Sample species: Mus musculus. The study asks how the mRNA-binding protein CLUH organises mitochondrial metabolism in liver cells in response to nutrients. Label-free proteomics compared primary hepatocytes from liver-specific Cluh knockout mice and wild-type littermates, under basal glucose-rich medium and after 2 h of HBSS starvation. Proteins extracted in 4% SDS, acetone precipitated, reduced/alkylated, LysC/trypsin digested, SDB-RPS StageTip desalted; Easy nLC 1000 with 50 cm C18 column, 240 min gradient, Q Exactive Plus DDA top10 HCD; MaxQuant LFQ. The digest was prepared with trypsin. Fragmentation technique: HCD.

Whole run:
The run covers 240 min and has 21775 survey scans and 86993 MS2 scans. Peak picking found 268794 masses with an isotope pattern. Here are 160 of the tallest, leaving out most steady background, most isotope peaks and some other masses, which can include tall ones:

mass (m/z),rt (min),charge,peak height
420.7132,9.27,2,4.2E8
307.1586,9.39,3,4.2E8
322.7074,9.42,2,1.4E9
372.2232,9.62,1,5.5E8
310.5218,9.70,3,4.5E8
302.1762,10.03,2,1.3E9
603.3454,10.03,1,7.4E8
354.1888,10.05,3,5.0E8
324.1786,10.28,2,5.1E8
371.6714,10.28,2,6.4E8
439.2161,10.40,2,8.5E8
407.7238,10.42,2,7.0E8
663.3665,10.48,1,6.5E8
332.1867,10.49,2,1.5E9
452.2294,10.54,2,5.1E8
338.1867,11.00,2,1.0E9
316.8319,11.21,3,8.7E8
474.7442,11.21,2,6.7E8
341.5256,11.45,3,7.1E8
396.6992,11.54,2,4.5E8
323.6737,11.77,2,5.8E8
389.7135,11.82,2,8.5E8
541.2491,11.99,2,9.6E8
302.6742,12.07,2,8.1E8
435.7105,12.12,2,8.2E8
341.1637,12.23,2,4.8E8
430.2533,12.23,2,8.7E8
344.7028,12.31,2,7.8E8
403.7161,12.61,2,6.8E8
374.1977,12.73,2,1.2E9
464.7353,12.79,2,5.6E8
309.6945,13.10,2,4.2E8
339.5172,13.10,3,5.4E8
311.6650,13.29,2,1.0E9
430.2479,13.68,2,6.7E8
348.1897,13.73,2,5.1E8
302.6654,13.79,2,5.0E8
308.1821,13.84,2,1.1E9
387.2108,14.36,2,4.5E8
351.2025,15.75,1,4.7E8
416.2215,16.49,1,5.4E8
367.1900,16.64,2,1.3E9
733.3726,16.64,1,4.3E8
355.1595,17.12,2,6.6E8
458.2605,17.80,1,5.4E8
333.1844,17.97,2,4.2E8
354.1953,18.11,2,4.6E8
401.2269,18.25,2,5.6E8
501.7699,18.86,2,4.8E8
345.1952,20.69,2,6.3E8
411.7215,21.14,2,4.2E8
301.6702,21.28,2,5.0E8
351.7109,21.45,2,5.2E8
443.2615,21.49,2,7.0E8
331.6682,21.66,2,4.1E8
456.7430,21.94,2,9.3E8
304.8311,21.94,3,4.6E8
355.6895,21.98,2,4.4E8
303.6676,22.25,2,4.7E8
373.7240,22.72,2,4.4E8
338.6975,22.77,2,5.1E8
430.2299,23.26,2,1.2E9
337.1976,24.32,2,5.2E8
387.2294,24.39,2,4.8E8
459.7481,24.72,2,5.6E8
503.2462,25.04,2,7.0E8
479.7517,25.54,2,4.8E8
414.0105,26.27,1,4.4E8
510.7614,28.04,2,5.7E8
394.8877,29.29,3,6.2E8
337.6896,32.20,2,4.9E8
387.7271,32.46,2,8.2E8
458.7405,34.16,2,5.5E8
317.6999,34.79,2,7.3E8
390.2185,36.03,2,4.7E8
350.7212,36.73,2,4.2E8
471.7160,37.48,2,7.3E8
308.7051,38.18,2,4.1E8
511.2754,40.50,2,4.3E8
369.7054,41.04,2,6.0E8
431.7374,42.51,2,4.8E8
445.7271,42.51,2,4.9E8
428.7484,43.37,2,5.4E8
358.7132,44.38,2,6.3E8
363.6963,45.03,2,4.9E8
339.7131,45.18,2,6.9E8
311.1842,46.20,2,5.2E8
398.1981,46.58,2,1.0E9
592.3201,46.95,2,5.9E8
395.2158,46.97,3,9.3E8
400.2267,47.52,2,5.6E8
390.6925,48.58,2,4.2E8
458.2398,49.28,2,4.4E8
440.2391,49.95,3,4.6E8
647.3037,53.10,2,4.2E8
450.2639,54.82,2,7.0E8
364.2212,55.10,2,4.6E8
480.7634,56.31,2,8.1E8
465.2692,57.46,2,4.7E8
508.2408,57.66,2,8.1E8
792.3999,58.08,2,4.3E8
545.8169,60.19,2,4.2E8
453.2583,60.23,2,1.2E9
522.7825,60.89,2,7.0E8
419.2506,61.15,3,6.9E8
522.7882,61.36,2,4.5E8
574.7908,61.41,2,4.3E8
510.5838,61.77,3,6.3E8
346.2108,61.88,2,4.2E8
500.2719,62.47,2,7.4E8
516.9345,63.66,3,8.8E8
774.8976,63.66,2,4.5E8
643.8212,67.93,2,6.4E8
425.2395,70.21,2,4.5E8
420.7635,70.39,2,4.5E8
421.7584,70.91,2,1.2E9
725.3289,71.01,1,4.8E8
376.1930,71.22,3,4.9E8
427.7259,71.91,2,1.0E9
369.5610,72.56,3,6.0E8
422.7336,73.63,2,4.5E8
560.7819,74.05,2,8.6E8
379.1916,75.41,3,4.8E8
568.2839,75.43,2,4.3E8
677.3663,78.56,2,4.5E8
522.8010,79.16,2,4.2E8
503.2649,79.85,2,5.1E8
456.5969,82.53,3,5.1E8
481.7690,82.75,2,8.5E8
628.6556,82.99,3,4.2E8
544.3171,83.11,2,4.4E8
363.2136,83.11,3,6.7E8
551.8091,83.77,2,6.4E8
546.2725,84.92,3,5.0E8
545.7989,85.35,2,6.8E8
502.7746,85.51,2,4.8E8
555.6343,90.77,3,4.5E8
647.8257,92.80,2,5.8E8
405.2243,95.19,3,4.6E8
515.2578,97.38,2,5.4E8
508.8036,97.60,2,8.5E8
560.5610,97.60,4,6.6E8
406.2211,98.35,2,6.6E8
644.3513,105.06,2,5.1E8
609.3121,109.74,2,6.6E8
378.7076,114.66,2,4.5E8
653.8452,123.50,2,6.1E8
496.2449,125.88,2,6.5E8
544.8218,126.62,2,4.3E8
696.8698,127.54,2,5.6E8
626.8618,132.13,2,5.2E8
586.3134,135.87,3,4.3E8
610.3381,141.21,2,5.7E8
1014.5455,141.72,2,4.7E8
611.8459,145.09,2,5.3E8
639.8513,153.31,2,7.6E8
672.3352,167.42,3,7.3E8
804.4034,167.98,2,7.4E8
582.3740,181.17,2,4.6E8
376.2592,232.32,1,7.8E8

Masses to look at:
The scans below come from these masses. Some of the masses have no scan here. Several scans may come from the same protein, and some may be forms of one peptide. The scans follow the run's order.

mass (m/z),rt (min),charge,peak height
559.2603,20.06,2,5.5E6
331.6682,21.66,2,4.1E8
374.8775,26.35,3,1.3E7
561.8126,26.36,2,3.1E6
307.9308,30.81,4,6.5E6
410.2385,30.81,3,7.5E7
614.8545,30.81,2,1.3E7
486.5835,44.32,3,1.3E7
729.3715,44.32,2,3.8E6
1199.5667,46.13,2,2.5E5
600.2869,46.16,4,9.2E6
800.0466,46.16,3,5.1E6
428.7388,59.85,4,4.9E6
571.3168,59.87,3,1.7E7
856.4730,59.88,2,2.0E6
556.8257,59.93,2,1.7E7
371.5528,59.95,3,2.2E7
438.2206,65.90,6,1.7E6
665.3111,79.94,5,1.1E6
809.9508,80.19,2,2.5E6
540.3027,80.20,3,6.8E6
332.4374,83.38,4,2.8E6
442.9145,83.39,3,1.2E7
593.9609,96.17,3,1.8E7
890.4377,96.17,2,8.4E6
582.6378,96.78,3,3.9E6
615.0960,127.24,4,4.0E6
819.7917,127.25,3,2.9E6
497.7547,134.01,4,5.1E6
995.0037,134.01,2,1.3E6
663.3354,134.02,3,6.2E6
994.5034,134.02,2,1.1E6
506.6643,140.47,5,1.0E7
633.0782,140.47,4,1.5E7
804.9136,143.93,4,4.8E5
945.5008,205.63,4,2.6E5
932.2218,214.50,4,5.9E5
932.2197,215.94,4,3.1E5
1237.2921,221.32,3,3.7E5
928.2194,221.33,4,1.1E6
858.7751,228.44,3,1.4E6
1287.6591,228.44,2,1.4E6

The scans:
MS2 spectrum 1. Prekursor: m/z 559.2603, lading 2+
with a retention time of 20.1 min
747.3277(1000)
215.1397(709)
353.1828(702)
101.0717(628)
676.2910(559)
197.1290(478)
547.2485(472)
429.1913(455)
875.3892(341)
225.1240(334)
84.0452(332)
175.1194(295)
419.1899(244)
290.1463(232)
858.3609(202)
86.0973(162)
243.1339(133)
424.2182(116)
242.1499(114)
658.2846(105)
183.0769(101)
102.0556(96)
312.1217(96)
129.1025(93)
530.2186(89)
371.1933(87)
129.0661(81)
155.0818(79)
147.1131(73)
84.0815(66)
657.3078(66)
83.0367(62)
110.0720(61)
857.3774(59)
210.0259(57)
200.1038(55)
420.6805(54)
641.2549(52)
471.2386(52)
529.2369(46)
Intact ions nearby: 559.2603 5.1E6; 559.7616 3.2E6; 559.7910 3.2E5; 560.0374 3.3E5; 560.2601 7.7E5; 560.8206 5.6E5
Best hit: ELQAEQEDR, 99%
Protein: Vigilin (Hdlbp, Q8VDJ3)
Fragment assignments: 84.0452: Imm-E-H2O | 86.0973: Imm-L/I | 101.0717: Imm-Q | 102.0556: a1 | 175.1194: y1 | 200.1038: int QA | 215.1397: a2 | 225.1240: b2-H2O | 242.1499: int LQ | 243.1339: b2 | 290.1463: y2 | 353.1828: b3-H2O | 371.1933: b3 | 419.1899: y3 | 424.2182: b4-H2O | 429.1913: y7-H2O 2+ | 529.2369: y4-H2O | 530.2186: y4-NH3 | 547.2485: y4 | 658.2846: y5-H2O | 676.2910: y5 | 747.3277: y6 | 857.3774: y7-H2O | 858.3609: y7-NH3 | 875.3892: y7

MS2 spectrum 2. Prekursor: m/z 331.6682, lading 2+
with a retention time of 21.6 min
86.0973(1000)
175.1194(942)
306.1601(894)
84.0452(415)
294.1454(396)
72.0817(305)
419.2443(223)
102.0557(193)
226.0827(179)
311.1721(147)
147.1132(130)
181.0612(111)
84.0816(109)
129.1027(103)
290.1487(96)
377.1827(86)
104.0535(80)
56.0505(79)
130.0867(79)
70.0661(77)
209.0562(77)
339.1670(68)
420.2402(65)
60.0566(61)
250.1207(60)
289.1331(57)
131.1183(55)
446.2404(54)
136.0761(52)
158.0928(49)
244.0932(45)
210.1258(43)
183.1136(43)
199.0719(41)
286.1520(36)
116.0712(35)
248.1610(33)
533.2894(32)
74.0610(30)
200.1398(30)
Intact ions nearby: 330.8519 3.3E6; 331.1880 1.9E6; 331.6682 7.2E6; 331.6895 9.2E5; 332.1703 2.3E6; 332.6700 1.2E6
Best hit: none found

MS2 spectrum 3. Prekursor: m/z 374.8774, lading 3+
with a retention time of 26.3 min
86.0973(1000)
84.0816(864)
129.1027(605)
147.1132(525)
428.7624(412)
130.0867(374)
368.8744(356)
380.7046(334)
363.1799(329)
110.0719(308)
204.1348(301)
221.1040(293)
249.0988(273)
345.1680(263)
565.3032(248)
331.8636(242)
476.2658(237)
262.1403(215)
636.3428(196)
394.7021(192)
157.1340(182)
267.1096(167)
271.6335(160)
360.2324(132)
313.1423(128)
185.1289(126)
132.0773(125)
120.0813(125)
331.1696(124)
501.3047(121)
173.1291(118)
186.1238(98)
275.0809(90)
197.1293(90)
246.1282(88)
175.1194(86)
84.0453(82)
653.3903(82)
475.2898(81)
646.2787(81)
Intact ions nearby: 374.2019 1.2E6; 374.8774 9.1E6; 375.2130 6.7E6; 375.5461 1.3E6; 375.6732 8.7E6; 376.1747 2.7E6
Best hit: EHHRFVIGK, 99%
Protein: Vigilin (Hdlbp, Q8VDJ3)
Fragment assignments: 84.0453: Imm-E-H2O | 84.0816: Imm-K-NH3 | 86.0973: Imm-L/I | 110.0719: Imm-H | 120.0813: Imm-F | 129.1027: y1-H2O | 130.0867: y1-NH3 | 147.1132: y1 | 186.1238: y2-H2O | 204.1348: y2 | 249.0988: b2-H2O | 267.1096: b2 | 271.6335: b4-H2O 2+ | 331.8636: y8 3+ | 345.1680: b5-H2O 2+ | 360.2324: y6 2+ | 368.8744: parent-H2O 3+ | 394.7021: b6-H2O 2+ | 428.7624: y7 2+

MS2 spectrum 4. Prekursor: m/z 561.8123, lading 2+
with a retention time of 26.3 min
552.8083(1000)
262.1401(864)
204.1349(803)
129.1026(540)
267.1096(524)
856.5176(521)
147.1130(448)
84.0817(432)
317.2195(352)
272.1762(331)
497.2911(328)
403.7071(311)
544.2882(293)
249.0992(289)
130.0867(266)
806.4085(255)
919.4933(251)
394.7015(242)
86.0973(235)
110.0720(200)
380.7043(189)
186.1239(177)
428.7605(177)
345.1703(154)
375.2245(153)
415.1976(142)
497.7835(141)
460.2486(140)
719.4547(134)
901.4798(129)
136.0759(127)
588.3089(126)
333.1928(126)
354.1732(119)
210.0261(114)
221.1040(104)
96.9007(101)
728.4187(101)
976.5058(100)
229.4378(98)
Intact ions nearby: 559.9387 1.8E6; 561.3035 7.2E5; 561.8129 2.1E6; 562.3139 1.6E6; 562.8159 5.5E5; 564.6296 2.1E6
Same neutral mass as scan 3, in a different charge state and at about the same time. The peaks in common include that scan's b2, y1, y2 and y7 2+.
Best hit: EHHRFVIGK, 99%
Protein: Vigilin (Hdlbp, Q8VDJ3)
Fragment assignments: 84.0817: Imm-K-NH3 | 86.0973: Imm-L/I | 110.0720: Imm-H | 129.1026: y1-H2O | 130.0867: y1-NH3 | 147.1130: y1 | 186.1239: y2-H2O | 204.1349: y2 | 249.0992: b2-H2O | 267.1096: b2 | 317.2195: y3 | 345.1703: b5-H2O 2+ | 354.1732: b5 2+ | 394.7015: b6-H2O 2+ | 403.7071: b6 2+ | 428.7605: y7 2+ | 460.2486: b7 2+ | 497.2911: y8 2+ | 552.8083: parent-H2O 2+ | 719.4547: y6 | 806.4085: b6 | 856.5176: y7 | 901.4798: b7-H2O | 919.4933: b7 | 976.5058: b8

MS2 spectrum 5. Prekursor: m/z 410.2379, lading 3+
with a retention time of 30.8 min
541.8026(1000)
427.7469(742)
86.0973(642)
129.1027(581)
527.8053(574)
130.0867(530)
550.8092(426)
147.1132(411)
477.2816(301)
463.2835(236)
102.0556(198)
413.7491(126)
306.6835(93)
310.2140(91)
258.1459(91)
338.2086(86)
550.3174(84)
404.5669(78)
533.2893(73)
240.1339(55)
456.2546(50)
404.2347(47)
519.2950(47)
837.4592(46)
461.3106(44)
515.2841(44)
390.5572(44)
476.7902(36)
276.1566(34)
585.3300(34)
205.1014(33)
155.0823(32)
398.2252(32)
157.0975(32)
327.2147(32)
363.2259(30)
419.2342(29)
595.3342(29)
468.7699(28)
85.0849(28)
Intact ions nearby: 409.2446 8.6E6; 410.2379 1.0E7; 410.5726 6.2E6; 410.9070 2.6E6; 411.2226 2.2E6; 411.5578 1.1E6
Best hit: RAVERLEVEK, 99%
Protein: Vigilin (Hdlbp, Q8VDJ3)
Fragment assignments: 86.0973: Imm-L/I | 102.0556: Imm-E | 129.1027: y1-H2O | 130.0867: y1-NH3 | 147.1132: y1 | 258.1459: y2-H2O | 276.1566: y2 | 306.6835: b5 2+ | 327.2147: b3 | 363.2259: b6 2+ | 404.2347: parent-H2O 3+ | 404.5669: parent-NH3 3+ | 419.2342: b7-NH3 2+ | 427.7469: b7 2+ | 456.2546: b4 | 468.7699: b8-NH3 2+ | 477.2816: b8 2+ | 527.8053: y9-H2O 2+ | 533.2893: b9-NH3 2+ | 541.8026: b9 2+ | 595.3342: b5-NH3 | 837.4592: b7-NH3

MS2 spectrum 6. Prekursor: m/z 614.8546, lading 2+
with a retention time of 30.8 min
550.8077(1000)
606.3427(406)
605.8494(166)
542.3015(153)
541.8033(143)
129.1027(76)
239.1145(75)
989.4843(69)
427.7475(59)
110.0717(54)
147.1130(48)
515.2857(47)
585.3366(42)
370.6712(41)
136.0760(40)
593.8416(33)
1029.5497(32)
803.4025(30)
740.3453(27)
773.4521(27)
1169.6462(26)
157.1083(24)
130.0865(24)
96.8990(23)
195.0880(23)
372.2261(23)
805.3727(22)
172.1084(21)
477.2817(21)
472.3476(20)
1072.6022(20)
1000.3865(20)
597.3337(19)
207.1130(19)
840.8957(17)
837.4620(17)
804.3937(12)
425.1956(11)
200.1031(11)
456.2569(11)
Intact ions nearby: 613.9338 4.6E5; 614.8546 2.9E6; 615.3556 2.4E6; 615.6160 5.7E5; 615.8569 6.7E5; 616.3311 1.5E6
Same neutral mass as scan 5, in a different charge state and at about the same time. The peaks in common include scan 5's b4, b7 2+, b8 2+, b9 2+ and y1.
Best hit: RAVERLEVEK, 99%
Protein: Vigilin (Hdlbp, Q8VDJ3)
Fragment assignments: 129.1027: y1-H2O | 130.0865: y1-NH3 | 147.1130: y1 | 427.7475: b7 2+ | 456.2569: b4 | 477.2817: b8 2+ | 541.8033: b9 2+ | 542.3015: b9 2+ 13C | 605.8494: parent-H2O 2+ | 606.3427: parent-NH3 2+ | 773.4521: y6 | 837.4620: b7-NH3 | 1072.6022: y9

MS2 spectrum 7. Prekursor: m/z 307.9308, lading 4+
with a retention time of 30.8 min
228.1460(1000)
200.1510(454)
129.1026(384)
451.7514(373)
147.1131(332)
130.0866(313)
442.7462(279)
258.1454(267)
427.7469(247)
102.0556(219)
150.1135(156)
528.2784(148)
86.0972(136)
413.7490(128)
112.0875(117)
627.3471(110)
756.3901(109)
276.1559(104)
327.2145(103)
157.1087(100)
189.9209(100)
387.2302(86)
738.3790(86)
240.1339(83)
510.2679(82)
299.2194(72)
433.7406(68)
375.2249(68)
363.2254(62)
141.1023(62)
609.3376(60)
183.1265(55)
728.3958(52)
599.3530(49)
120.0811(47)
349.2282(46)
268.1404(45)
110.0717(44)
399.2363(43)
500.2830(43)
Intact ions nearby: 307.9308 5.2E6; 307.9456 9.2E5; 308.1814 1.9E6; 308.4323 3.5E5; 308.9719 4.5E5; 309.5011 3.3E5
The same neutral mass as scan 5, at another charge and at about the same time. The peaks in common include scan 5's b3, b6 2+, b7 2+, y1 and y2.
Best hit: RAVERLEVEK, 99%
Protein: Vigilin (Hdlbp, Q8VDJ3)
Fragment assignments: 86.0972: Imm-L/I | 102.0556: Imm-E | 112.0875: Imm-R-NH3 | 129.1026: y1-H2O | 130.0866: y1-NH3 | 147.1131: y1 | 200.1510: a2 | 228.1460: b2 | 258.1454: y2-H2O | 276.1559: y2 | 299.2194: a3 | 327.2145: b3 | 363.2254: b6 2+ | 375.2249: y3 | 387.2302: y6 2+ | 399.2363: int ERL | 427.7469: b7 2+ | 442.7462: y7-H2O 2+ | 451.7514: y7 2+ | 528.2784: int ERLE

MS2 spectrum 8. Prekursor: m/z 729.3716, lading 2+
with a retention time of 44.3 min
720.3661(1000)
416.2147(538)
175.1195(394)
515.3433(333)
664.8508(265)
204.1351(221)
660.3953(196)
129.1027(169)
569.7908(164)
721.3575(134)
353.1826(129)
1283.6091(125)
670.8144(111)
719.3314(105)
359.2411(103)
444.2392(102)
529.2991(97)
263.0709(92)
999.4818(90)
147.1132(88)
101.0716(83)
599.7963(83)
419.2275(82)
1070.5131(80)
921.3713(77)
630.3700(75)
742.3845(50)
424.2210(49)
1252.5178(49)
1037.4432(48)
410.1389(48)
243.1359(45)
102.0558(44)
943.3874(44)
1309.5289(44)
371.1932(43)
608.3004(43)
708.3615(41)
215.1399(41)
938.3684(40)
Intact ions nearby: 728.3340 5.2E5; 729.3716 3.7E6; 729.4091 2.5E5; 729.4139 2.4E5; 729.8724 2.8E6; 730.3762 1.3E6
Relative to scan 1, the neutral mass is about 340.22 Da heavier. The peaks in common include that scan's b2, b3 and y1. Shifted by that mass: that scan's y2 to 630.3700 (y5 here).
Best hit: ELQAEQEDRALR, 99%
Protein: Vigilin (Hdlbp, Q8VDJ3)
Fragment assignments: 101.0716: Imm-Q | 102.0558: a1 | 175.1195: y1 | 215.1399: a2 | 243.1359: b2 | 353.1826: b3-H2O | 359.2411: y3 | 371.1932: b3 | 424.2210: b4-H2O | 444.2392: y7 2+ | 515.3433: y4 | 599.7963: y10-NH3 2+ | 630.3700: y5 | 664.8508: y11 2+ | 720.3661: parent-H2O 2+ | 742.3845: y6-NH3 | 999.4818: y8-NH3

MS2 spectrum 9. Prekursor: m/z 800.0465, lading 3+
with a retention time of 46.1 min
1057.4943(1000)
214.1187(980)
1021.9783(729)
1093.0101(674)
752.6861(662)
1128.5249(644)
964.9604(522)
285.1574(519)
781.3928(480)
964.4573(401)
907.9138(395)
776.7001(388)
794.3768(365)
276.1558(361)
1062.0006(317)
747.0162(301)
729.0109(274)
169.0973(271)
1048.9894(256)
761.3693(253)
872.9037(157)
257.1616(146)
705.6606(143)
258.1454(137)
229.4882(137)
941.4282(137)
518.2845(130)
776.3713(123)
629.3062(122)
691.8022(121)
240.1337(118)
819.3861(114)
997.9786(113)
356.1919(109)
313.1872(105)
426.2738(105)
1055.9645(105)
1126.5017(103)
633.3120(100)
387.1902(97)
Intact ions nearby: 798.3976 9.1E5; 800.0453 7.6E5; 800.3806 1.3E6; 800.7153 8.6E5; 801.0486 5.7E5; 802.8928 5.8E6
Best hit: AAAAADLANRSGESNTHQDIEEK, 99%
Protein: ATP-dependent clpX-like chaperone, mitochondrial (Clpx, Q9JHS4)
Fragment assignments: 214.1187: b3 | 257.1616: a4 | 258.1454: y2-H2O | 276.1558: y2 | 285.1574: b4 | 356.1919: b5 | 387.1902: y3-H2O | 518.2845: y4 | 633.3120: y5 | 729.0109: y20 3+ | 752.6861: y21 3+ | 761.3693: y6 | 776.3713: y22 3+ | 794.3768: parent-NH3 3+ | 819.3861: b17 2+ | 907.9138: y16 2+ | 964.4573: y17 2+ | 964.9604: y17 2+ 13C | 1021.9783: y18 2+ | 1048.9894: y19-NH3 2+ | 1057.4943: y19 2+ | 1062.0006: b21 2+ | 1093.0101: y20 2+ | 1126.5017: b22 2+ | 1128.5249: y21 2+

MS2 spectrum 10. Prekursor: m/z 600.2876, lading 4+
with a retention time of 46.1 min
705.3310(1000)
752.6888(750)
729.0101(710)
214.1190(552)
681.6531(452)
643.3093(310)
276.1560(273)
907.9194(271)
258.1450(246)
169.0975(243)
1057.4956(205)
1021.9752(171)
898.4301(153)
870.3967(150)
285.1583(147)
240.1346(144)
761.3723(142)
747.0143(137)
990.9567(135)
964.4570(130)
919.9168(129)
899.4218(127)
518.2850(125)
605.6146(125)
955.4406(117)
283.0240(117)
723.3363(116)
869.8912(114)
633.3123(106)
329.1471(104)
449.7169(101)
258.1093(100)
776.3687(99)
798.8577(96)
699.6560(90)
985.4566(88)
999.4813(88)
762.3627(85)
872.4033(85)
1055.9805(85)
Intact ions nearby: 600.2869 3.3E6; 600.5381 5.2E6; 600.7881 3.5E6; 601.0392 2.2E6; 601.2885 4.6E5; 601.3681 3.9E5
The same neutral mass as scan 9, at another charge and at about the same time. Recurring here: scan 9's y6, y16 2+, y17 2+, y18 2+, y19 2+, y20 3+, y21 3+ and y22 3+.
Best hit: AAAAADLANRSGESNTHQDIEEK, 99%
Protein: ATP-dependent clpX-like chaperone, mitochondrial (Clpx, Q9JHS4)
Fragment assignments: 214.1190: b3 | 258.1093: int AAD | 258.1450: y2-H2O | 276.1560: y2 | 285.1583: b4 | 329.1471: int AAAD | 449.7169: y7 2+ | 518.2850: y4 | 605.6146: y16 3+ | 633.3123: y5 | 643.3093: b14 2+ | 681.6531: y18 3+ | 705.3310: y19 3+ | 729.0101: y20 3+ | 752.6888: y21 3+ | 761.3723: y6 | 776.3687: y22 3+ | 872.4033: y15 2+ | 898.4301: y7 | 907.9194: y16 2+ | 964.4570: y17 2+ | 999.4813: y8 | 1021.9752: y18 2+ | 1057.4956: y19 2+

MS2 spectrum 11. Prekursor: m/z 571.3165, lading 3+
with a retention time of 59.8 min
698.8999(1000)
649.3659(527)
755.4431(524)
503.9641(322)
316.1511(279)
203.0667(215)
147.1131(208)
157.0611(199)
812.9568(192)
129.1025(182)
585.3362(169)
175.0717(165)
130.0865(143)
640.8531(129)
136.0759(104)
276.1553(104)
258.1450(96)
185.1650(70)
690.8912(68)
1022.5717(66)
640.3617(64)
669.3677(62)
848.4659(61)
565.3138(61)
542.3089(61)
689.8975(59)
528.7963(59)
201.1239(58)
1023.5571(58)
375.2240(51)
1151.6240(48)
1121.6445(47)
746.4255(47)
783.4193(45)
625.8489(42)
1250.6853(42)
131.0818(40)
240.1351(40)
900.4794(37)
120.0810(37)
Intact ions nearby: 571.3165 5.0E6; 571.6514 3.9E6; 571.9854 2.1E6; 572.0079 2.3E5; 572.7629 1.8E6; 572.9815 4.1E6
Best hit: SDIVQLRGPKNEVEK, 99%
Protein: Vigilin (Hdlbp, Q8VDJ3)
Fragment assignments: 129.1025: y1-H2O | 130.0865: y1-NH3 | 147.1131: y1 | 175.0717: a2 | 203.0667: b2 | 258.1450: y2-H2O | 276.1553: y2 | 316.1511: b3 | 375.2240: y3 | 503.9641: y13 3+ | 528.7963: y9 2+ | 542.3089: y14 3+ | 565.3138: parent-H2O 3+ | 585.3362: y10 2+ | 640.3617: y11-H2O 2+ | 640.8531: y11-NH3 2+ | 649.3659: y11 2+ | 669.3677: b12 2+ | 689.8975: y12-H2O 2+ | 698.8999: y12 2+ | 755.4431: y13 2+ | 783.4193: b14 2+ | 812.9568: y14 2+ | 900.4794: y8

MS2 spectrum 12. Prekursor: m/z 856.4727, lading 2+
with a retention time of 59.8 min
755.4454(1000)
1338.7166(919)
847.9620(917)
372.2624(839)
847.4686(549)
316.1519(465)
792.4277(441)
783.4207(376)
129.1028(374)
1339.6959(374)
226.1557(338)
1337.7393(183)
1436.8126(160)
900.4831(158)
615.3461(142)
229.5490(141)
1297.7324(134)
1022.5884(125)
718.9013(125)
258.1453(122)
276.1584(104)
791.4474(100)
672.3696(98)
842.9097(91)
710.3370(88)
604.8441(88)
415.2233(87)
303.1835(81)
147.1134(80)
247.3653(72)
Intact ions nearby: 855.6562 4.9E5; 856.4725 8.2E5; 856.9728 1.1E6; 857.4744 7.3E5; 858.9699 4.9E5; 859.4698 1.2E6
The same neutral mass as scan 11, in a different charge state and at about the same time. The peaks in common include scan 11's b3, b14 2+, y1, y2, y8 and y13 2+.
Best hit: SDIVQLRGPKNEVEK, 99%
Protein: Vigilin (Hdlbp, Q8VDJ3)
Fragment assignments: 129.1028: y1-H2O | 147.1134: y1 | 226.1557: int PK | 258.1453: y2-H2O | 276.1584: y2 | 316.1519: b3 | 415.2233: b4 | 604.8441: b11 2+ | 718.9013: b13 2+ | 755.4454: y13 2+ | 783.4207: b14 2+ | 847.4686: parent-H2O 2+ | 847.9620: parent-NH3 2+ | 900.4831: y8 | 1297.7324: y11 | 1337.7393: b12

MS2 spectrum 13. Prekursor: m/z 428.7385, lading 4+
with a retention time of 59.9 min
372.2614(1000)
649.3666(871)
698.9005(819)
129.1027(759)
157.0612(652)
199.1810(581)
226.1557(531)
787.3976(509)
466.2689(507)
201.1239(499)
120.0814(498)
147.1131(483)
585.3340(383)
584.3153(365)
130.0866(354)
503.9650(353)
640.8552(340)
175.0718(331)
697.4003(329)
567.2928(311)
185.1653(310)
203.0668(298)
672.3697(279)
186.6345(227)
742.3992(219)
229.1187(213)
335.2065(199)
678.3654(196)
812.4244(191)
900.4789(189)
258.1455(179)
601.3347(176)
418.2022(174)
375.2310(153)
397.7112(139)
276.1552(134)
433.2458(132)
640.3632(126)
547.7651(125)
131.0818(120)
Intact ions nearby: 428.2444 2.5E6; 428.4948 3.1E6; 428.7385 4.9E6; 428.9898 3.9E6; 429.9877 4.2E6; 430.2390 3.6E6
Same neutral mass as scan 11, at another charge and at about the same time. Shared peaks include scan 11's b2, y1, y2, y8, y10 2+, y11 2+, y12 2+ and y13 3+.
Best hit: SDIVQLRGPKNEVEK, 99%
Protein: Vigilin (Hdlbp, Q8VDJ3)
Fragment assignments: 129.1027: y1-H2O | 130.0866: y1-NH3 | 147.1131: y1 | 175.0718: a2 | 203.0668: b2 | 258.1455: y2-H2O | 276.1552: y2 | 433.2458: y11 3+ | 466.2689: y12 3+ | 503.9650: y13 3+ | 585.3340: y10 2+ | 640.3632: y11-H2O 2+ | 640.8552: y11-NH3 2+ | 649.3666: y11 2+ | 698.9005: y12 2+ | 900.4789: y8
Likely also present: ILQERAVLDANDPKK/4 at m/z 428.24, with 372.2614: y3 | 601.3347: y5 | 672.3697: y6 | 787.3976: y7

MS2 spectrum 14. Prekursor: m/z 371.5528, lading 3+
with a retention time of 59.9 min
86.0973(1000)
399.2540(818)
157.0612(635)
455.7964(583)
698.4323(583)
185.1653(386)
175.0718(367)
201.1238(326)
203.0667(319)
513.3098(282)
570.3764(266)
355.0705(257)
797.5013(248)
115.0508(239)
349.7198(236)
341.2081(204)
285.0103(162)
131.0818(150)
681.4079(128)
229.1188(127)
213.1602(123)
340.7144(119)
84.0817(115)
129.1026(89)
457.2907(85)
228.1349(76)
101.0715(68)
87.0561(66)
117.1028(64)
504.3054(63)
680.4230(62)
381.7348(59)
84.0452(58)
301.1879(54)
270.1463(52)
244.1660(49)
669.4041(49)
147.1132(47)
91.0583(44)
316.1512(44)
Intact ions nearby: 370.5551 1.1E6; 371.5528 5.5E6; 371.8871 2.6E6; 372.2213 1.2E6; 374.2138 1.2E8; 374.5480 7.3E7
Relative to scan 13, this peptide measures about 599.29 Da lighter. The peaks in common include that scan's b2 and y1. Shifted by that mass, divided by the ion's charge: that scan's y8 to 301.1879 (y3 here), y11 2+ to 349.7198 (y6 2+ here), y12 2+ to 399.2540 (y7 2+ here).
Best hit: SDIVQLRGPK, 99%
Protein: Vigilin (Hdlbp, Q8VDJ3)
Fragment assignments: 84.0452: Imm-Q-NH3 | 84.0817: Imm-K-NH3 | 86.0973: Imm-L/I | 101.0715: Imm-Q | 129.1026: y1-H2O | 147.1132: y1 | 175.0718: a2 | 185.1653: int IV-CO | 201.1238: int DI-CO | 203.0667: b2 | 213.1602: int IV | 228.1349: int VQ | 229.1188: int DI | 244.1660: y2 | 301.1879: y3 | 316.1512: b3 | 341.2081: y6-NH3 2+ | 349.7198: y6 2+ | 399.2540: y7 2+ | 455.7964: y8 2+ | 457.2907: y4 | 504.3054: y9-H2O 2+ | 513.3098: y9 2+ | 570.3764: y5 | 681.4079: y6-NH3 | 698.4323: y6 | 797.5013: y7

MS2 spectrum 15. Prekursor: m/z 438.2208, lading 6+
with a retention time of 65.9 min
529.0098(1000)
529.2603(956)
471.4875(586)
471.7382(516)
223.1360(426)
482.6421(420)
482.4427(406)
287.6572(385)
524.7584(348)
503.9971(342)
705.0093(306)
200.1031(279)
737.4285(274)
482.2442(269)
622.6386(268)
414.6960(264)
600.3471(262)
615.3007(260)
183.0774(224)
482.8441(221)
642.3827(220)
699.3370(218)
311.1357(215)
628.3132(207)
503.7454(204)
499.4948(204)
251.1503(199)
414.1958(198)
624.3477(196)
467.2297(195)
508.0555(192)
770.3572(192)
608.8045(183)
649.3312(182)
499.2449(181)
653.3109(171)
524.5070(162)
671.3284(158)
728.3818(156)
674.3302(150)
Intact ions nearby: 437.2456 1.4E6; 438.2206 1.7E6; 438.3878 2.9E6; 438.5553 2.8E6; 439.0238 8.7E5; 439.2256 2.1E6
Best hit: not identified

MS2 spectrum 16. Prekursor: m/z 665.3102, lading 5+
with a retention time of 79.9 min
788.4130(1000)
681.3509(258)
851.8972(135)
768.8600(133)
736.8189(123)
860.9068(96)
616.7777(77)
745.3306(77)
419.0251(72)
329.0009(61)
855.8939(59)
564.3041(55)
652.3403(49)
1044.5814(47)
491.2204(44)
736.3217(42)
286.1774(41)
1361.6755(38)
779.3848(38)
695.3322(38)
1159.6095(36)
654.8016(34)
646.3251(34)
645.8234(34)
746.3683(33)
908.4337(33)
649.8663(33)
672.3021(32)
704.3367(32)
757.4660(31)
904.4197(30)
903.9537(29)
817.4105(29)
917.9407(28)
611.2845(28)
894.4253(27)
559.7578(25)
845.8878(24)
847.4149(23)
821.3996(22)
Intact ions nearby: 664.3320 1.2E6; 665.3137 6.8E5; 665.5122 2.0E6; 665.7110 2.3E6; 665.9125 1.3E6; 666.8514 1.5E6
Best hit: FPDREENPVHSVEPSIQENGDEAGEGREAK, 90%
Protein: Vigilin (Hdlbp, Q8VDJ3)
Fragment assignments: 559.7578: y11 2+ | 611.2845: b10 2+ | 616.7777: y12 2+ | 654.8016: b11 2+ | 695.3322: b12-H2O 2+ | 704.3367: b12 2+ | 736.3217: y14-H2O 2+ | 736.8189: y14-NH3 2+ | 745.3306: y14 2+ | 746.3683: y7 | 768.8600: b13 2+ | 817.4105: y8 | 851.8972: b15-H2O 2+ | 860.9068: b15 2+ | 908.4337: b16-H2O 2+

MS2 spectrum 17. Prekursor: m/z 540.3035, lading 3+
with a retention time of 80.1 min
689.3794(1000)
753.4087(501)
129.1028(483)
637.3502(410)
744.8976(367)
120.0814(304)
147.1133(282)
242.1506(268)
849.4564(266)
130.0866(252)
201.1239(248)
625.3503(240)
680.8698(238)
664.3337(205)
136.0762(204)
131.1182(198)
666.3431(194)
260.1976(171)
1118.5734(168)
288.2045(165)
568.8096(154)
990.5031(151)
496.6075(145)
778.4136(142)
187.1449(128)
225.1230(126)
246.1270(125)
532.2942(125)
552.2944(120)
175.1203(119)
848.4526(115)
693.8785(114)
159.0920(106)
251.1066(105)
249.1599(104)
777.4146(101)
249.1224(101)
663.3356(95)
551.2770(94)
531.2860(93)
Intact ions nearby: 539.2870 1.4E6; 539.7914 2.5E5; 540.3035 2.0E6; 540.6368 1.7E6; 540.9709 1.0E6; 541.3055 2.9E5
Best hit: IQQITRDYNVQIK, 99%
Protein: Vigilin (Hdlbp, Q8VDJ3)
Fragment assignments: 129.1028: y1-H2O | 130.0866: y1-NH3 | 136.0762: Imm-Y | 147.1133: y1 | 225.1230: b2-NH3 | 242.1506: b2 | 260.1976: y2 | 568.8096: y9 2+ | 625.3503: y10 2+ | 680.8698: y11-NH3 2+ | 689.3794: y11 2+ | 744.8976: y12-NH3 2+ | 753.4087: y12 2+

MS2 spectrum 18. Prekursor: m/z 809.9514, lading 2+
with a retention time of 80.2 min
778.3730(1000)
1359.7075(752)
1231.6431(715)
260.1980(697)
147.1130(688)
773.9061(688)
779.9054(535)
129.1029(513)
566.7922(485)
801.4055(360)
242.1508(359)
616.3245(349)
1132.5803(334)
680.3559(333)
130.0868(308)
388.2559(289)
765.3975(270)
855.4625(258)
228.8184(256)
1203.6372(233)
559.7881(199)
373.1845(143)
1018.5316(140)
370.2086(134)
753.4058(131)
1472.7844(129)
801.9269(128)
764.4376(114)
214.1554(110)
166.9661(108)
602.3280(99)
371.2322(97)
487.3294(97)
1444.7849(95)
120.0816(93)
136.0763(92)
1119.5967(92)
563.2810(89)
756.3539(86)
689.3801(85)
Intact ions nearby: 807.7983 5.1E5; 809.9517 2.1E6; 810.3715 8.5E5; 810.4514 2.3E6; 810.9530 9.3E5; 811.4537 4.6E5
Same neutral mass as scan 17, at another charge and at about the same time. Recurring here: scan 17's b2, y1, y2, y11 2+ and y12 2+.
Best hit: IQQITRDYNVQIK, 99%
Protein: Vigilin (Hdlbp, Q8VDJ3)
Fragment assignments: 129.1029: y1-H2O | 130.0868: y1-NH3 | 136.0763: Imm-Y | 147.1130: y1 | 214.1554: a2 | 242.1508: b2 | 260.1980: y2 | 370.2086: b3 | 371.2322: y3-NH3 | 373.1845: int TRD | 388.2559: y3 | 487.3294: y4 | 566.7922: b9 2+ | 616.3245: b10 2+ | 680.3559: b11 2+ | 689.3801: y11 2+ | 753.4058: y12 2+ | 764.4376: y6 | 855.4625: b7 | 1018.5316: b8 | 1119.5967: y9-NH3 | 1132.5803: b9 | 1231.6431: b10 | 1359.7075: b11 | 1444.7849: a12 | 1472.7844: b12

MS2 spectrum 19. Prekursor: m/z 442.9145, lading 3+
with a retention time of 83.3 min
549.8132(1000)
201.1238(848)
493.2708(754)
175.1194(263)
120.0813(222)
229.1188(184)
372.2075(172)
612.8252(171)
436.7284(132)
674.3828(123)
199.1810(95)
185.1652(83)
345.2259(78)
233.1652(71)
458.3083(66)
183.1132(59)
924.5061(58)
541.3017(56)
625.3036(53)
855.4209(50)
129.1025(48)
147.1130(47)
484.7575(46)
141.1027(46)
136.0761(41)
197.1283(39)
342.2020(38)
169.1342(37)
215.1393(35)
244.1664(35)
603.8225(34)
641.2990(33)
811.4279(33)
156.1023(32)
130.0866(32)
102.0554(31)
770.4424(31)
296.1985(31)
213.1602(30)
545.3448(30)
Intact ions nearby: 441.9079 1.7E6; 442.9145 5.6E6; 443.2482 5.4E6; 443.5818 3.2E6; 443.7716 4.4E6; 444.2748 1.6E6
Best hit: DLIIEQRFHR, 99%
Protein: Vigilin (Hdlbp, Q8VDJ3)
Fragment assignments: 102.0554: Imm-E | 120.0813: Imm-F | 175.1194: y1 | 201.1238: a2 | 229.1188: b2 | 342.2020: b3 | 372.2075: y5 2+ | 436.7284: y6 2+ | 484.7575: y7-NH3 2+ | 493.2708: y7 2+ | 541.3017: y8-NH3 2+ | 549.8132: y8 2+ | 855.4209: y6-NH3

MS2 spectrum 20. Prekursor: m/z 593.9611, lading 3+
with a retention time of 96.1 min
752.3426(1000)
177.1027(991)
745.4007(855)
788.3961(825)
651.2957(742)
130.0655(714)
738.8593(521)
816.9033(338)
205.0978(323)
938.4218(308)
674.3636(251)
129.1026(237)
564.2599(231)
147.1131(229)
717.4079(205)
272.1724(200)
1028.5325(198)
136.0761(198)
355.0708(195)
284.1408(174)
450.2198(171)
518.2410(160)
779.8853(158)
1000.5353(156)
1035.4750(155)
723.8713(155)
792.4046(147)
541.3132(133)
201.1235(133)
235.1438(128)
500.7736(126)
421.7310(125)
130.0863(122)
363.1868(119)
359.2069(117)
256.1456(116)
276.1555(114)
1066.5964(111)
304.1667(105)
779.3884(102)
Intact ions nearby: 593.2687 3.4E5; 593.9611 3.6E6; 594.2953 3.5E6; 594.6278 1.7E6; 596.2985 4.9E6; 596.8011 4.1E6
Best hit: GFVVRDAPWTSNSSEK, 99%
Protein: Vigilin (Hdlbp, Q8VDJ3)
Fragment assignments: 129.1026: y1-H2O | 130.0863: y1-NH3 | 147.1131: y1 | 177.1027: a2 | 205.0978: b2 | 256.1456: int PW-CO | 276.1555: y2 | 284.1408: int PW | 304.1667: b3 | 363.1868: y3 | 421.7310: b8 2+ | 450.2198: y4 | 518.2410: y9 2+ | 564.2599: y5 | 651.2957: y6 | 674.3636: b6 | 717.4079: a7 | 738.8593: y13 2+ | 745.4007: b7 | 752.3426: y7 | 779.3884: y14-H2O 2+ | 779.8853: y14-NH3 2+ | 788.3961: y14 2+ | 938.4218: y8 | 1000.5353: a9 | 1028.5325: b9 | 1035.4750: y9

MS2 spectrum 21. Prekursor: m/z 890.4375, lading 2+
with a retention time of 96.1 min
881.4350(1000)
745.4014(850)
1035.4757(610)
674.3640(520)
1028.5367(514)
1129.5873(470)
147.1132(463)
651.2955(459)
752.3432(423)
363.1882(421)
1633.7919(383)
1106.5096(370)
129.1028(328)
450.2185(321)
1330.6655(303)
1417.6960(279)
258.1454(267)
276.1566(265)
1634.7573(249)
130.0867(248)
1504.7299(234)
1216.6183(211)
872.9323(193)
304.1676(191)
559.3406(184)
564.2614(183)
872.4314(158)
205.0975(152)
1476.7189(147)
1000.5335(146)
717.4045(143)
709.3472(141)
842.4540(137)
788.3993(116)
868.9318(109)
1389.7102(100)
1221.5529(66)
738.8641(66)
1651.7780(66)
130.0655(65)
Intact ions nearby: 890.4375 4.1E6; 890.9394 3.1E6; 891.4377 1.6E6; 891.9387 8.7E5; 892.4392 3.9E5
The same neutral mass as scan 20, at another charge and at about the same time. Shared peaks include that scan's y3, y4, y5, y6, y7, y9, y13 2+ and y14 2+.
Best hit: GFVVRDAPWTSNSSEK, 99%
Protein: Vigilin (Hdlbp, Q8VDJ3)
Fragment assignments: 129.1028: y1-H2O | 130.0867: y1-NH3 | 147.1132: y1 | 205.0975: b2 | 258.1454: y2-H2O | 276.1566: y2 | 304.1676: b3 | 363.1882: y3 | 450.2185: y4 | 559.3406: b5 | 564.2614: y5 | 651.2955: y6 | 674.3640: b6 | 709.3472: b13 2+ | 717.4045: a7 | 738.8641: y13 2+ | 745.4014: b7 | 752.3432: y7 | 788.3993: y14 2+ | 842.4540: b8 | 881.4350: parent-H2O 2+ | 1028.5367: b9 | 1035.4757: y9 | 1106.5096: y10 | 1129.5873: b10 | 1216.6183: b11 | 1221.5529: y11 | 1330.6655: b12 | 1417.6960: b13 | 1476.7189: y13 | 1504.7299: b14 | 1633.7919: b15

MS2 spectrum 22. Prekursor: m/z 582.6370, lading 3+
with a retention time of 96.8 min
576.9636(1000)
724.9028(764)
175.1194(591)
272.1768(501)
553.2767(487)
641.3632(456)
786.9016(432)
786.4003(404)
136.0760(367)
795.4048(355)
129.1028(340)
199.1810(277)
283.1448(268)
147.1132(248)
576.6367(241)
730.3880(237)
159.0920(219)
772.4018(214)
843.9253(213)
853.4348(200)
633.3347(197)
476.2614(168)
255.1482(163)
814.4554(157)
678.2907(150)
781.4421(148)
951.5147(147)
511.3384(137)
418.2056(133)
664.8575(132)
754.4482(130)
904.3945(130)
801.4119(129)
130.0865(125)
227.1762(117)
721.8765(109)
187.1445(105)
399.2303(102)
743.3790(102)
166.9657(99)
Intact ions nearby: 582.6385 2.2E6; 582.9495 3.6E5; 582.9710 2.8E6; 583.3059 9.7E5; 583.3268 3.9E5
Best hit: RELLELASRMENER, 99%
Protein: Vigilin (Hdlbp, Q8VDJ3)
Fragment assignments: 175.1194: y1 | 199.1810: int LL-CO | 227.1762: int LL | 418.2056: y3 | 553.2767: y9 2+ | 576.6367: parent-H2O 3+ | 576.9636: parent-NH3 3+ | 641.3632: b5 | 664.8575: b11 2+ | 678.2907: y5 | 721.8765: b12 2+ | 754.4482: b6 | 786.4003: b13 2+ | 786.9016: b13 2+ 13C | 795.4048: y13 2+ | 904.3945: y7-NH3

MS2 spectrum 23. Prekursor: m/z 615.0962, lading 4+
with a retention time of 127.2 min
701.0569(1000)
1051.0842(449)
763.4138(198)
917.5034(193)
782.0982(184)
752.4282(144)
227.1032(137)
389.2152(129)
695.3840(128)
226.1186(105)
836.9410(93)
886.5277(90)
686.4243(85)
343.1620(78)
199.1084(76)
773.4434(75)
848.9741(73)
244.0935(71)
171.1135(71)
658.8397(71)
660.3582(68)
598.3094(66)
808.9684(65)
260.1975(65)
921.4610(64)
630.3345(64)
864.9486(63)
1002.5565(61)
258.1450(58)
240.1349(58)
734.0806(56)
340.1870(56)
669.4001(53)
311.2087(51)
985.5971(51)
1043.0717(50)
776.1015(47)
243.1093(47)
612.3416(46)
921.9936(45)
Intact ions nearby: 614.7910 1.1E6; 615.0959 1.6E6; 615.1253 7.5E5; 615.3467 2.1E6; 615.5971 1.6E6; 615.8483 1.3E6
Best hit: IGSVPGIHQLRDVGGEGVQQGLLK, 90%
Protein: ATP-dependent clpX-like chaperone, mitochondrial (Clpx, Q9JHS4)
Fragment assignments: 171.1135: b2 | 240.1349: b3-H2O | 244.0935: int GGE | 258.1450: b3 | 260.1975: y2 | 343.1620: int VGGE | 669.4001: y6-NH3 | 686.4243: y6 | 701.0569: y20 3+ | 734.0806: y21 3+ | 782.0982: y23 3+ | 836.9410: b17 2+ | 848.9741: y16 2+ | 917.5034: y17 2+ | 1051.0842: y20 2+

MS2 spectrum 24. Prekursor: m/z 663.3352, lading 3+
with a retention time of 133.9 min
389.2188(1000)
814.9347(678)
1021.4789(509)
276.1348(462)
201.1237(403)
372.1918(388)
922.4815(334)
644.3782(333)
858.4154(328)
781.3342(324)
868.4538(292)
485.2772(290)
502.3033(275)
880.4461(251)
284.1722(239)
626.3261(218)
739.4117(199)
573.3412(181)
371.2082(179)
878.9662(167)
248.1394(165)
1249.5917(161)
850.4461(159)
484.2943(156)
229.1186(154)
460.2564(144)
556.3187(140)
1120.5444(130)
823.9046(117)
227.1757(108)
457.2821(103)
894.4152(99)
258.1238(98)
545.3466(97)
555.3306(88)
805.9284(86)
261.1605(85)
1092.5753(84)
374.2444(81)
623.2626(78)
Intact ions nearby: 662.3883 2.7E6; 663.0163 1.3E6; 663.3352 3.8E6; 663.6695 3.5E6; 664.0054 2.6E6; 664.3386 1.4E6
Best hit: DLINRMDYVEINIDHK, 99%
Protein: Vigilin (Hdlbp, Q8VDJ3)
Fragment assignments: 201.1237: a2 | 229.1186: b2 | 284.1722: y2 | 626.3261: y5 | 739.4117: y6 | 823.9046: y13 2+ | 850.4461: y7-H2O | 858.4154: b7 | 868.4538: y7 | 880.4461: y14 2+ | 1021.4789: b8 | 1120.5444: b9 | 1249.5917: b10

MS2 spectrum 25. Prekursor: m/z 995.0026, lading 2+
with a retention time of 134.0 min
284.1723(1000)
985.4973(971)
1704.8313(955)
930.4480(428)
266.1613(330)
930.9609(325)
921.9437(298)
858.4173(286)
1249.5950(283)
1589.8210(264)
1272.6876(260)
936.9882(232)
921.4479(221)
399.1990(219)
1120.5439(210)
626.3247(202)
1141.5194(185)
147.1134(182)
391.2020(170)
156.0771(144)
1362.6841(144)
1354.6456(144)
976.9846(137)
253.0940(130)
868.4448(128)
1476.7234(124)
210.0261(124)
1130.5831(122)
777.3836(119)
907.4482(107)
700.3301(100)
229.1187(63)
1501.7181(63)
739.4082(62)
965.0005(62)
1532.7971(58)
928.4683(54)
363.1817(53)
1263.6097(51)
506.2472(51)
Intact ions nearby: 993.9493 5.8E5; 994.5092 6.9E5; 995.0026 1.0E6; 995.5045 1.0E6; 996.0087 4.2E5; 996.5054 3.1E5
Best hit: DLINRMDYVEINIDHK at M+1, 99%
Protein: Vigilin (Hdlbp, Q8VDJ3)
Fragment assignments: 147.1134: y1 | 229.1187: b2 | 253.0940: int DH | 266.1613: y2-H2O | 284.1723: y2 | 399.1990: y3 | 626.3247: y5 | 739.4082: y6 | 858.4173: b7 | 868.4448: y7 | 921.4479: b15 2+ | 921.9437: b15 2+ 13C | 928.4683: y15-NH3 2+ | 936.9882: y15 2+ | 985.4973: parent-H2O 2+ | 1120.5439: b9 | 1130.5831: y9 | 1249.5950: b10 | 1362.6841: b11 | 1476.7234: b12 | 1589.8210: b13 | 1704.8313: b14

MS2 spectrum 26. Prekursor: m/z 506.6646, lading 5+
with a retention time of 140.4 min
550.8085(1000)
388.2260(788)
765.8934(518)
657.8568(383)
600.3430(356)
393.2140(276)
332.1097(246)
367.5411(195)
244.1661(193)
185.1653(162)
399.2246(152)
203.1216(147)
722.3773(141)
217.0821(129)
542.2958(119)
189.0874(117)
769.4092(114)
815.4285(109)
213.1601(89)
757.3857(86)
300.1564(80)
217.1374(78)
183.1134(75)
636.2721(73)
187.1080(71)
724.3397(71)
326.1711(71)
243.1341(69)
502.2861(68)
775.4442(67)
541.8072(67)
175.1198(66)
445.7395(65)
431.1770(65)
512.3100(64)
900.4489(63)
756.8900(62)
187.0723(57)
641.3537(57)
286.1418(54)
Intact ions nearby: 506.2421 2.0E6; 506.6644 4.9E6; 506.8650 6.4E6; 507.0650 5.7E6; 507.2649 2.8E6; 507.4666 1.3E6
Best hit: IVGELEQMVSEDVPLDHRVHAR, 99%
Protein: Vigilin (Hdlbp, Q8VDJ3)
Fragment assignments: 175.1198: y1 | 185.1653: a2 | 187.0723: int GE | 187.1080: int VS | 189.0874: int SE-CO | 213.1601: b2 | 217.0821: int SE | 243.1341: int EL | 286.1418: int VGE | 300.1564: int GEL | 326.1711: int PLD | 332.1097: int SED | 367.5411: y9 3+ | 388.2260: y6 2+ | 399.2246: b4 | 431.1770: int VSED | 445.7395: y7 2+ | 502.2861: y8 2+ | 512.3100: b5 | 541.8072: y9-H2O 2+ | 542.2958: y9-NH3 2+ | 550.8085: y9 2+ | 600.3430: y10 2+ | 641.3537: b6 | 657.8568: y11 2+ | 722.3773: y12 2+ | 756.8900: y13-H2O 2+ | 757.3857: y13-NH3 2+ | 765.8934: y13 2+ | 769.4092: b7 | 775.4442: y6 | 815.4285: y14 2+ | 900.4489: b8

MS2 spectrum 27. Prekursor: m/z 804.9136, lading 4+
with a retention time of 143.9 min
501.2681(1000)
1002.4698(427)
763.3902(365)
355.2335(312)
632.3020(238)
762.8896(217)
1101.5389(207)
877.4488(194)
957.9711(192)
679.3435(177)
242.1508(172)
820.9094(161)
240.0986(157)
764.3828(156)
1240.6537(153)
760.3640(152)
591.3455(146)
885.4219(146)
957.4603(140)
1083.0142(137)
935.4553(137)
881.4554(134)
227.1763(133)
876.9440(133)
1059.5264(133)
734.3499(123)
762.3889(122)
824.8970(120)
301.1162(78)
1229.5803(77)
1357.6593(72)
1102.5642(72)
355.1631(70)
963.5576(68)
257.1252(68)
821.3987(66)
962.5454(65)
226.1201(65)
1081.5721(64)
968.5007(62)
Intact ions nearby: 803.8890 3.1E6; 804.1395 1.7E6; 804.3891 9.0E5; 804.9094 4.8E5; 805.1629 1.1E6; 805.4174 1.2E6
Best hit: LLQIAGISPHGNALGASMQQQVNQQMPQEK, 90%
Protein: ATP-dependent clpX-like chaperone, mitochondrial (Clpx, Q9JHS4)
Fragment assignments: 226.1201: int PQ | 227.1763: b2 | 242.1508: int LQ | 257.1252: int QQ | 355.1631: int PQE | 355.2335: b3 | 501.2681: y4 | 632.3020: y5 | 679.3435: y11 2+ | 734.3499: y12-H2O 2+ | 760.3640: y6 | 1002.4698: y8 | 1101.5389: y9 | 1229.5803: y10 | 1357.6593: y11

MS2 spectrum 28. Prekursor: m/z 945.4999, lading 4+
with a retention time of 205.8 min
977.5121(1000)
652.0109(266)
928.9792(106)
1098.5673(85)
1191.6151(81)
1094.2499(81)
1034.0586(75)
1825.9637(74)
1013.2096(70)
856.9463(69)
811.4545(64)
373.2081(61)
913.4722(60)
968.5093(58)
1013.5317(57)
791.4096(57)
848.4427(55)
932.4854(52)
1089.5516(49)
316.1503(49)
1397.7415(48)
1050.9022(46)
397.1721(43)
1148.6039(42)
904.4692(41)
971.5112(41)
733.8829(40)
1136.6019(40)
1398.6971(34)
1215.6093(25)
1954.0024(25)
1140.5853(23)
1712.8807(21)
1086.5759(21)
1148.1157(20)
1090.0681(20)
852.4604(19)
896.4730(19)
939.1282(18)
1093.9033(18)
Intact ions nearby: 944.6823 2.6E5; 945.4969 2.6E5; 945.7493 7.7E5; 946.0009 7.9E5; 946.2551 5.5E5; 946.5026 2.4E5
Best hit: GNSLQEILERTGVSVEIPPSDSISETVILRGEPEK, 90%
Protein: Vigilin (Hdlbp, Q8VDJ3)
Fragment assignments: 316.1503: int SVE | 373.2081: y3 | 397.1721: int PPSD | 652.0109: y18 3+ | 733.8829: b14-H2O 2+ | 848.4427: b16-NH3 2+ | 856.9463: b16 2+ | 904.4692: b17-H2O 2+ | 913.4722: b17 2+ | 928.9792: y17 2+ | 932.4854: y26 3+ | 968.5093: y18-H2O 2+ | 977.5121: y18 2+ | 1013.2096: y28 3+ | 1034.0586: y19 2+ | 1050.9022: y29 3+ | 1089.5516: y20-H2O 2+ | 1090.0681: y20-NH3 2+ | 1093.9033: y30 3+ | 1098.5673: y20 2+ | 1136.6019: y31 3+ | 1140.5853: b10 | 1148.1157: y21 2+ | 1191.6151: y22 2+ | 1397.7415: b13 | 1712.8807: b16 | 1825.9637: b17 | 1954.0024: y18

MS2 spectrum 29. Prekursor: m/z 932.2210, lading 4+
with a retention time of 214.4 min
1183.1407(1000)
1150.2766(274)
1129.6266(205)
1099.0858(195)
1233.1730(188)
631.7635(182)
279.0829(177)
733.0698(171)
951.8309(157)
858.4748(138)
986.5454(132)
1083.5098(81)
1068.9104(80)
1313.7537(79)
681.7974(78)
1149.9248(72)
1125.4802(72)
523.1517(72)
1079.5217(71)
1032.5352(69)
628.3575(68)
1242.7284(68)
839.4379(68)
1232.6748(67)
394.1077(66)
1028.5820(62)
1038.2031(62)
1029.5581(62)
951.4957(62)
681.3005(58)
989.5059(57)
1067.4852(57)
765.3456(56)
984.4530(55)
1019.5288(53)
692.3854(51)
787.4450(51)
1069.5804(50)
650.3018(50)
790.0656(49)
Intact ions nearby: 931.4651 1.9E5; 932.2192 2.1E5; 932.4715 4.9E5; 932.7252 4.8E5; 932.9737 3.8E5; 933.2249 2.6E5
Best hit: M(ox)MDEFEVNIHVPAPELQSDTIAITGLAANLDRAK, 50% or MM(ox)DEFEVNIHVPAPELQSDTIAITGLAANLDRAK, 40%
Protein: Vigilin (Hdlbp, Q8VDJ3)
Fragment assignments for the leading candidate: 279.0829: b2 | 394.1077: b3 | 523.1517: b4 | 631.7635: b10 2+ | 681.3005: b11 2+ | 681.7974: b11 2+ 13C | 733.0698: y21 3+ | 765.3456: b13 2+ | 787.4450: y7 | 858.4748: y8 | 1028.5820: y10 | 1099.0858: y21 2+ | 1125.4802: b9 | 1129.6266: y11 | 1149.9248: y32 3+ | 1183.1407: y23 2+ | 1232.6748: y24 2+ | 1233.1730: y24 2+ 13C | 1242.7284: y12 | 1313.7537: y13

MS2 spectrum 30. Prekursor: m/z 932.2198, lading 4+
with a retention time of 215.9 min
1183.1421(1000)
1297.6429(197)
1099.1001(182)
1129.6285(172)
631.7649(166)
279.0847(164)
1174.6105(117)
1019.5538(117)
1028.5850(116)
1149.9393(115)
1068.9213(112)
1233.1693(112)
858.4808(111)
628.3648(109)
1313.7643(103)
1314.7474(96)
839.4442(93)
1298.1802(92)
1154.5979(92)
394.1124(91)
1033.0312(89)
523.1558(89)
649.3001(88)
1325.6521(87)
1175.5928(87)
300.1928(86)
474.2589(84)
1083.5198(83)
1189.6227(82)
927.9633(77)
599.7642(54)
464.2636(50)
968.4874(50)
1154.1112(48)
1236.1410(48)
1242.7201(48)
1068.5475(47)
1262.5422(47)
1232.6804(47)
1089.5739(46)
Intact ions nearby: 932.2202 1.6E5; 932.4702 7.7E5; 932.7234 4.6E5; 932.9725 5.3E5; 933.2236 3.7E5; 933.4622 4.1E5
Best hit: M(ox)MDEFEVNIHVPAPELQSDTIAITGLAANLDRAK, 55% or MM(ox)DEFEVNIHVPAPELQSDTIAITGLAANLDRAK, 35%
Protein: Vigilin (Hdlbp, Q8VDJ3)
Fragment assignments for the leading candidate: 279.0847: b2 | 394.1124: b3 | 464.2636: int VNIH | 523.1558: b4 | 631.7649: b10 2+ | 858.4808: y8 | 927.9633: parent-NH3 4+ | 1019.5538: y29 3+ | 1028.5850: y10 | 1099.1001: y21 2+ | 1129.6285: y11 | 1149.9393: y32 3+ | 1183.1421: y23 2+ | 1232.6804: y24 2+ | 1242.7201: y12 | 1313.7643: y13

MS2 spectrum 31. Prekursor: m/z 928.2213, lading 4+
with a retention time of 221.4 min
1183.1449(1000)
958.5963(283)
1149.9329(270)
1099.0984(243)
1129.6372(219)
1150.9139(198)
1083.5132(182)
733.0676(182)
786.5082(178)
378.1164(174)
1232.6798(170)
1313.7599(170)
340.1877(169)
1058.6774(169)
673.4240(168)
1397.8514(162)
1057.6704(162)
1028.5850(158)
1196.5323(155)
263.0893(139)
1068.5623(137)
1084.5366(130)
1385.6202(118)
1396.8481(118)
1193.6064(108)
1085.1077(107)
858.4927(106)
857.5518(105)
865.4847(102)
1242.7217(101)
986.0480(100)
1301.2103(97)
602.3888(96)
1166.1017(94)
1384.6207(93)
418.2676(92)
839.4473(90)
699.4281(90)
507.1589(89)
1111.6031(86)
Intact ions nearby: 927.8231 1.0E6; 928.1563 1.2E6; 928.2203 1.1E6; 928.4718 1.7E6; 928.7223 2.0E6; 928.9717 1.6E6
Best hit: MMDEFEVNIHVPAPELQSDTIAITGLAANLDRAK, 90%
Protein: Vigilin (Hdlbp, Q8VDJ3)
Fragment assignments: 263.0893: b2 | 340.1877: int PEL | 378.1164: b3 | 507.1589: b4 | 733.0676: y21 3+ | 865.4847: y17 2+ | 986.0480: y19 2+ | 1028.5850: y10 | 1099.0984: y21 2+ | 1129.6372: y11 | 1149.9329: y32 3+ | 1183.1449: y23 2+ | 1193.6064: y33 3+ | 1232.6798: y24 2+ | 1242.7217: y12 | 1301.2103: y25 2+ | 1313.7599: y13

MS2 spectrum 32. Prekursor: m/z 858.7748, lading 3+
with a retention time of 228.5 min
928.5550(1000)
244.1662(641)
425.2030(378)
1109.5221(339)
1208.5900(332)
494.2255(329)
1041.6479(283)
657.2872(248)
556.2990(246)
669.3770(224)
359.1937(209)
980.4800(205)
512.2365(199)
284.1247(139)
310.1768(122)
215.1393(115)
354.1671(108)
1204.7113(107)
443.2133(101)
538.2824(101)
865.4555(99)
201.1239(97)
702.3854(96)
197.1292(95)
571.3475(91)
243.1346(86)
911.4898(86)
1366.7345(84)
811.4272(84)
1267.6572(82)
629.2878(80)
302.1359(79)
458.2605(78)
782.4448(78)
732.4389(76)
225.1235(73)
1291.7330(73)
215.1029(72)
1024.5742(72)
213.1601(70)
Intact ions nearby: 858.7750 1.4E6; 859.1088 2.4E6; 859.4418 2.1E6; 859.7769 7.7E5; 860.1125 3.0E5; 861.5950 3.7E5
Best hit: ELEALIQNLENVVEDYMLVDPK, 99%
Protein: Vigilin (Hdlbp, Q8VDJ3)
Fragment assignments: 213.1601: int LV | 215.1029: int VD | 215.1393: a2 | 225.1235: b2-H2O | 243.1346: b2 | 244.1662: y2 | 354.1671: b3-H2O | 359.1937: y3 | 425.2030: b4-H2O | 443.2133: b4 | 458.2605: y4 | 556.2990: b5 | 571.3475: y5 | 702.3854: y6 | 865.4555: y7 | 911.4898: b8 | 980.4800: y8 | 1024.5742: b9 | 1109.5221: y9 | 1208.5900: y10 | 1267.6572: b11 | 1366.7345: b12

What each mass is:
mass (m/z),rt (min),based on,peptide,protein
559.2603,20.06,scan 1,ELQAEQEDR,Hdlbp
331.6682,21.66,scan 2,unlabelled,-
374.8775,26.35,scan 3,EHHRFVIGK,Hdlbp
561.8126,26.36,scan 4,EHHRFVIGK,Hdlbp
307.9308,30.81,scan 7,RAVERLEVEK,Hdlbp
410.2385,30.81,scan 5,RAVERLEVEK,Hdlbp
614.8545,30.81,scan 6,RAVERLEVEK,Hdlbp
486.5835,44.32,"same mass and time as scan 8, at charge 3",ELQAEQEDRALR,Hdlbp
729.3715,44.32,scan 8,ELQAEQEDRALR,Hdlbp
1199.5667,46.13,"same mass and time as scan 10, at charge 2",AAAAADLANRSGESNTHQDIEEK,Clpx
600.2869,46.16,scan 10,AAAAADLANRSGESNTHQDIEEK,Clpx
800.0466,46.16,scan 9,AAAAADLANRSGESNTHQDIEEK,Clpx
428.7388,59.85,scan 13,SDIVQLRGPKNEVEK,Hdlbp
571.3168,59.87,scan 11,SDIVQLRGPKNEVEK,Hdlbp
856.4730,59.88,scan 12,SDIVQLRGPKNEVEK,Hdlbp
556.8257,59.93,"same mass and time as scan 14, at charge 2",SDIVQLRGPK,Hdlbp
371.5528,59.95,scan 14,SDIVQLRGPK,Hdlbp
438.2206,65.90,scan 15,unlabelled,-
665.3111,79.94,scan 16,FPDREENPVHSVEPSIQENGDEAGEGREAK,Hdlbp
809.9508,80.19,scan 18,IQQITRDYNVQIK,Hdlbp
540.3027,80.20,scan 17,IQQITRDYNVQIK,Hdlbp
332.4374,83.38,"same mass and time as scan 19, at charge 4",DLIIEQRFHR,Hdlbp
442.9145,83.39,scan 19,DLIIEQRFHR,Hdlbp
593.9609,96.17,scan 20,GFVVRDAPWTSNSSEK,Hdlbp
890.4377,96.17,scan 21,GFVVRDAPWTSNSSEK,Hdlbp
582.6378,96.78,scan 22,RELLELASRMENER,Hdlbp
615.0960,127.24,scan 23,IGSVPGIHQLRDVGGEGVQQGLLK,Clpx
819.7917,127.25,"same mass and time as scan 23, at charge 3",IGSVPGIHQLRDVGGEGVQQGLLK,Clpx
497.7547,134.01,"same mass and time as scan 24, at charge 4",DLINRMDYVEINIDHK,Hdlbp
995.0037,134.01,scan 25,DLINRMDYVEINIDHK at M+1,Hdlbp
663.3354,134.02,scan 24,DLINRMDYVEINIDHK,Hdlbp
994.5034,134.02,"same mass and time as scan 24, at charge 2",DLINRMDYVEINIDHK,Hdlbp
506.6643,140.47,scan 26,IVGELEQMVSEDVPLDHRVHAR,Hdlbp
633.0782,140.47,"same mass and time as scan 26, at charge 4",IVGELEQMVSEDVPLDHRVHAR,Hdlbp
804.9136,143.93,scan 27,LLQIAGISPHGNALGASMQQQVNQQMPQEK,Clpx
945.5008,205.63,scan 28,GNSLQEILERTGVSVEIPPSDSISETVILRGEPEK,Hdlbp
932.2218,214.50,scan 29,M(ox)MDEFEVNIHVPAPELQSDTIAITGLAANLDRAK (site uncertain),Hdlbp
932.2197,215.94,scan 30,M(ox)MDEFEVNIHVPAPELQSDTIAITGLAANLDRAK (site uncertain),Hdlbp
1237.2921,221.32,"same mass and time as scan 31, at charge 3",MMDEFEVNIHVPAPELQSDTIAITGLAANLDRAK,Hdlbp
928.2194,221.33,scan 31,MMDEFEVNIHVPAPELQSDTIAITGLAANLDRAK,Hdlbp
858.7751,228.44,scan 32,ELEALIQNLENVVEDYMLVDPK,Hdlbp
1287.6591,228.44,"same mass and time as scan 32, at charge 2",ELEALIQNLENVVEDYMLVDPK,Hdlbp

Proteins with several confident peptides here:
- Scans 1, 3, 4, 5, 6, 7, 8, 11, 12, 13, 14, 16, 17, 18, 19, 20, 21, 22, 24, 25, 26, 28, 29, 30, 31 and 32: 16 peptides of Vigilin (Hdlbp, Q8VDJ3). These scans cover residues 160-168, 222-231, 315-349, 430-445, 495-508, 511-520, 551-565, 789-810, 896-938, 998-1031, 1040-1051, 1120-1141 and 1225-1240 of its 1268 residues.
- Scans 9, 10, 23 and 27: 3 peptides of ATP-dependent clpX-like chaperone, mitochondrial (Clpx, Q9JHS4). These scans cover residues 241-270, 364-387 and 454-476 of its 634 residues.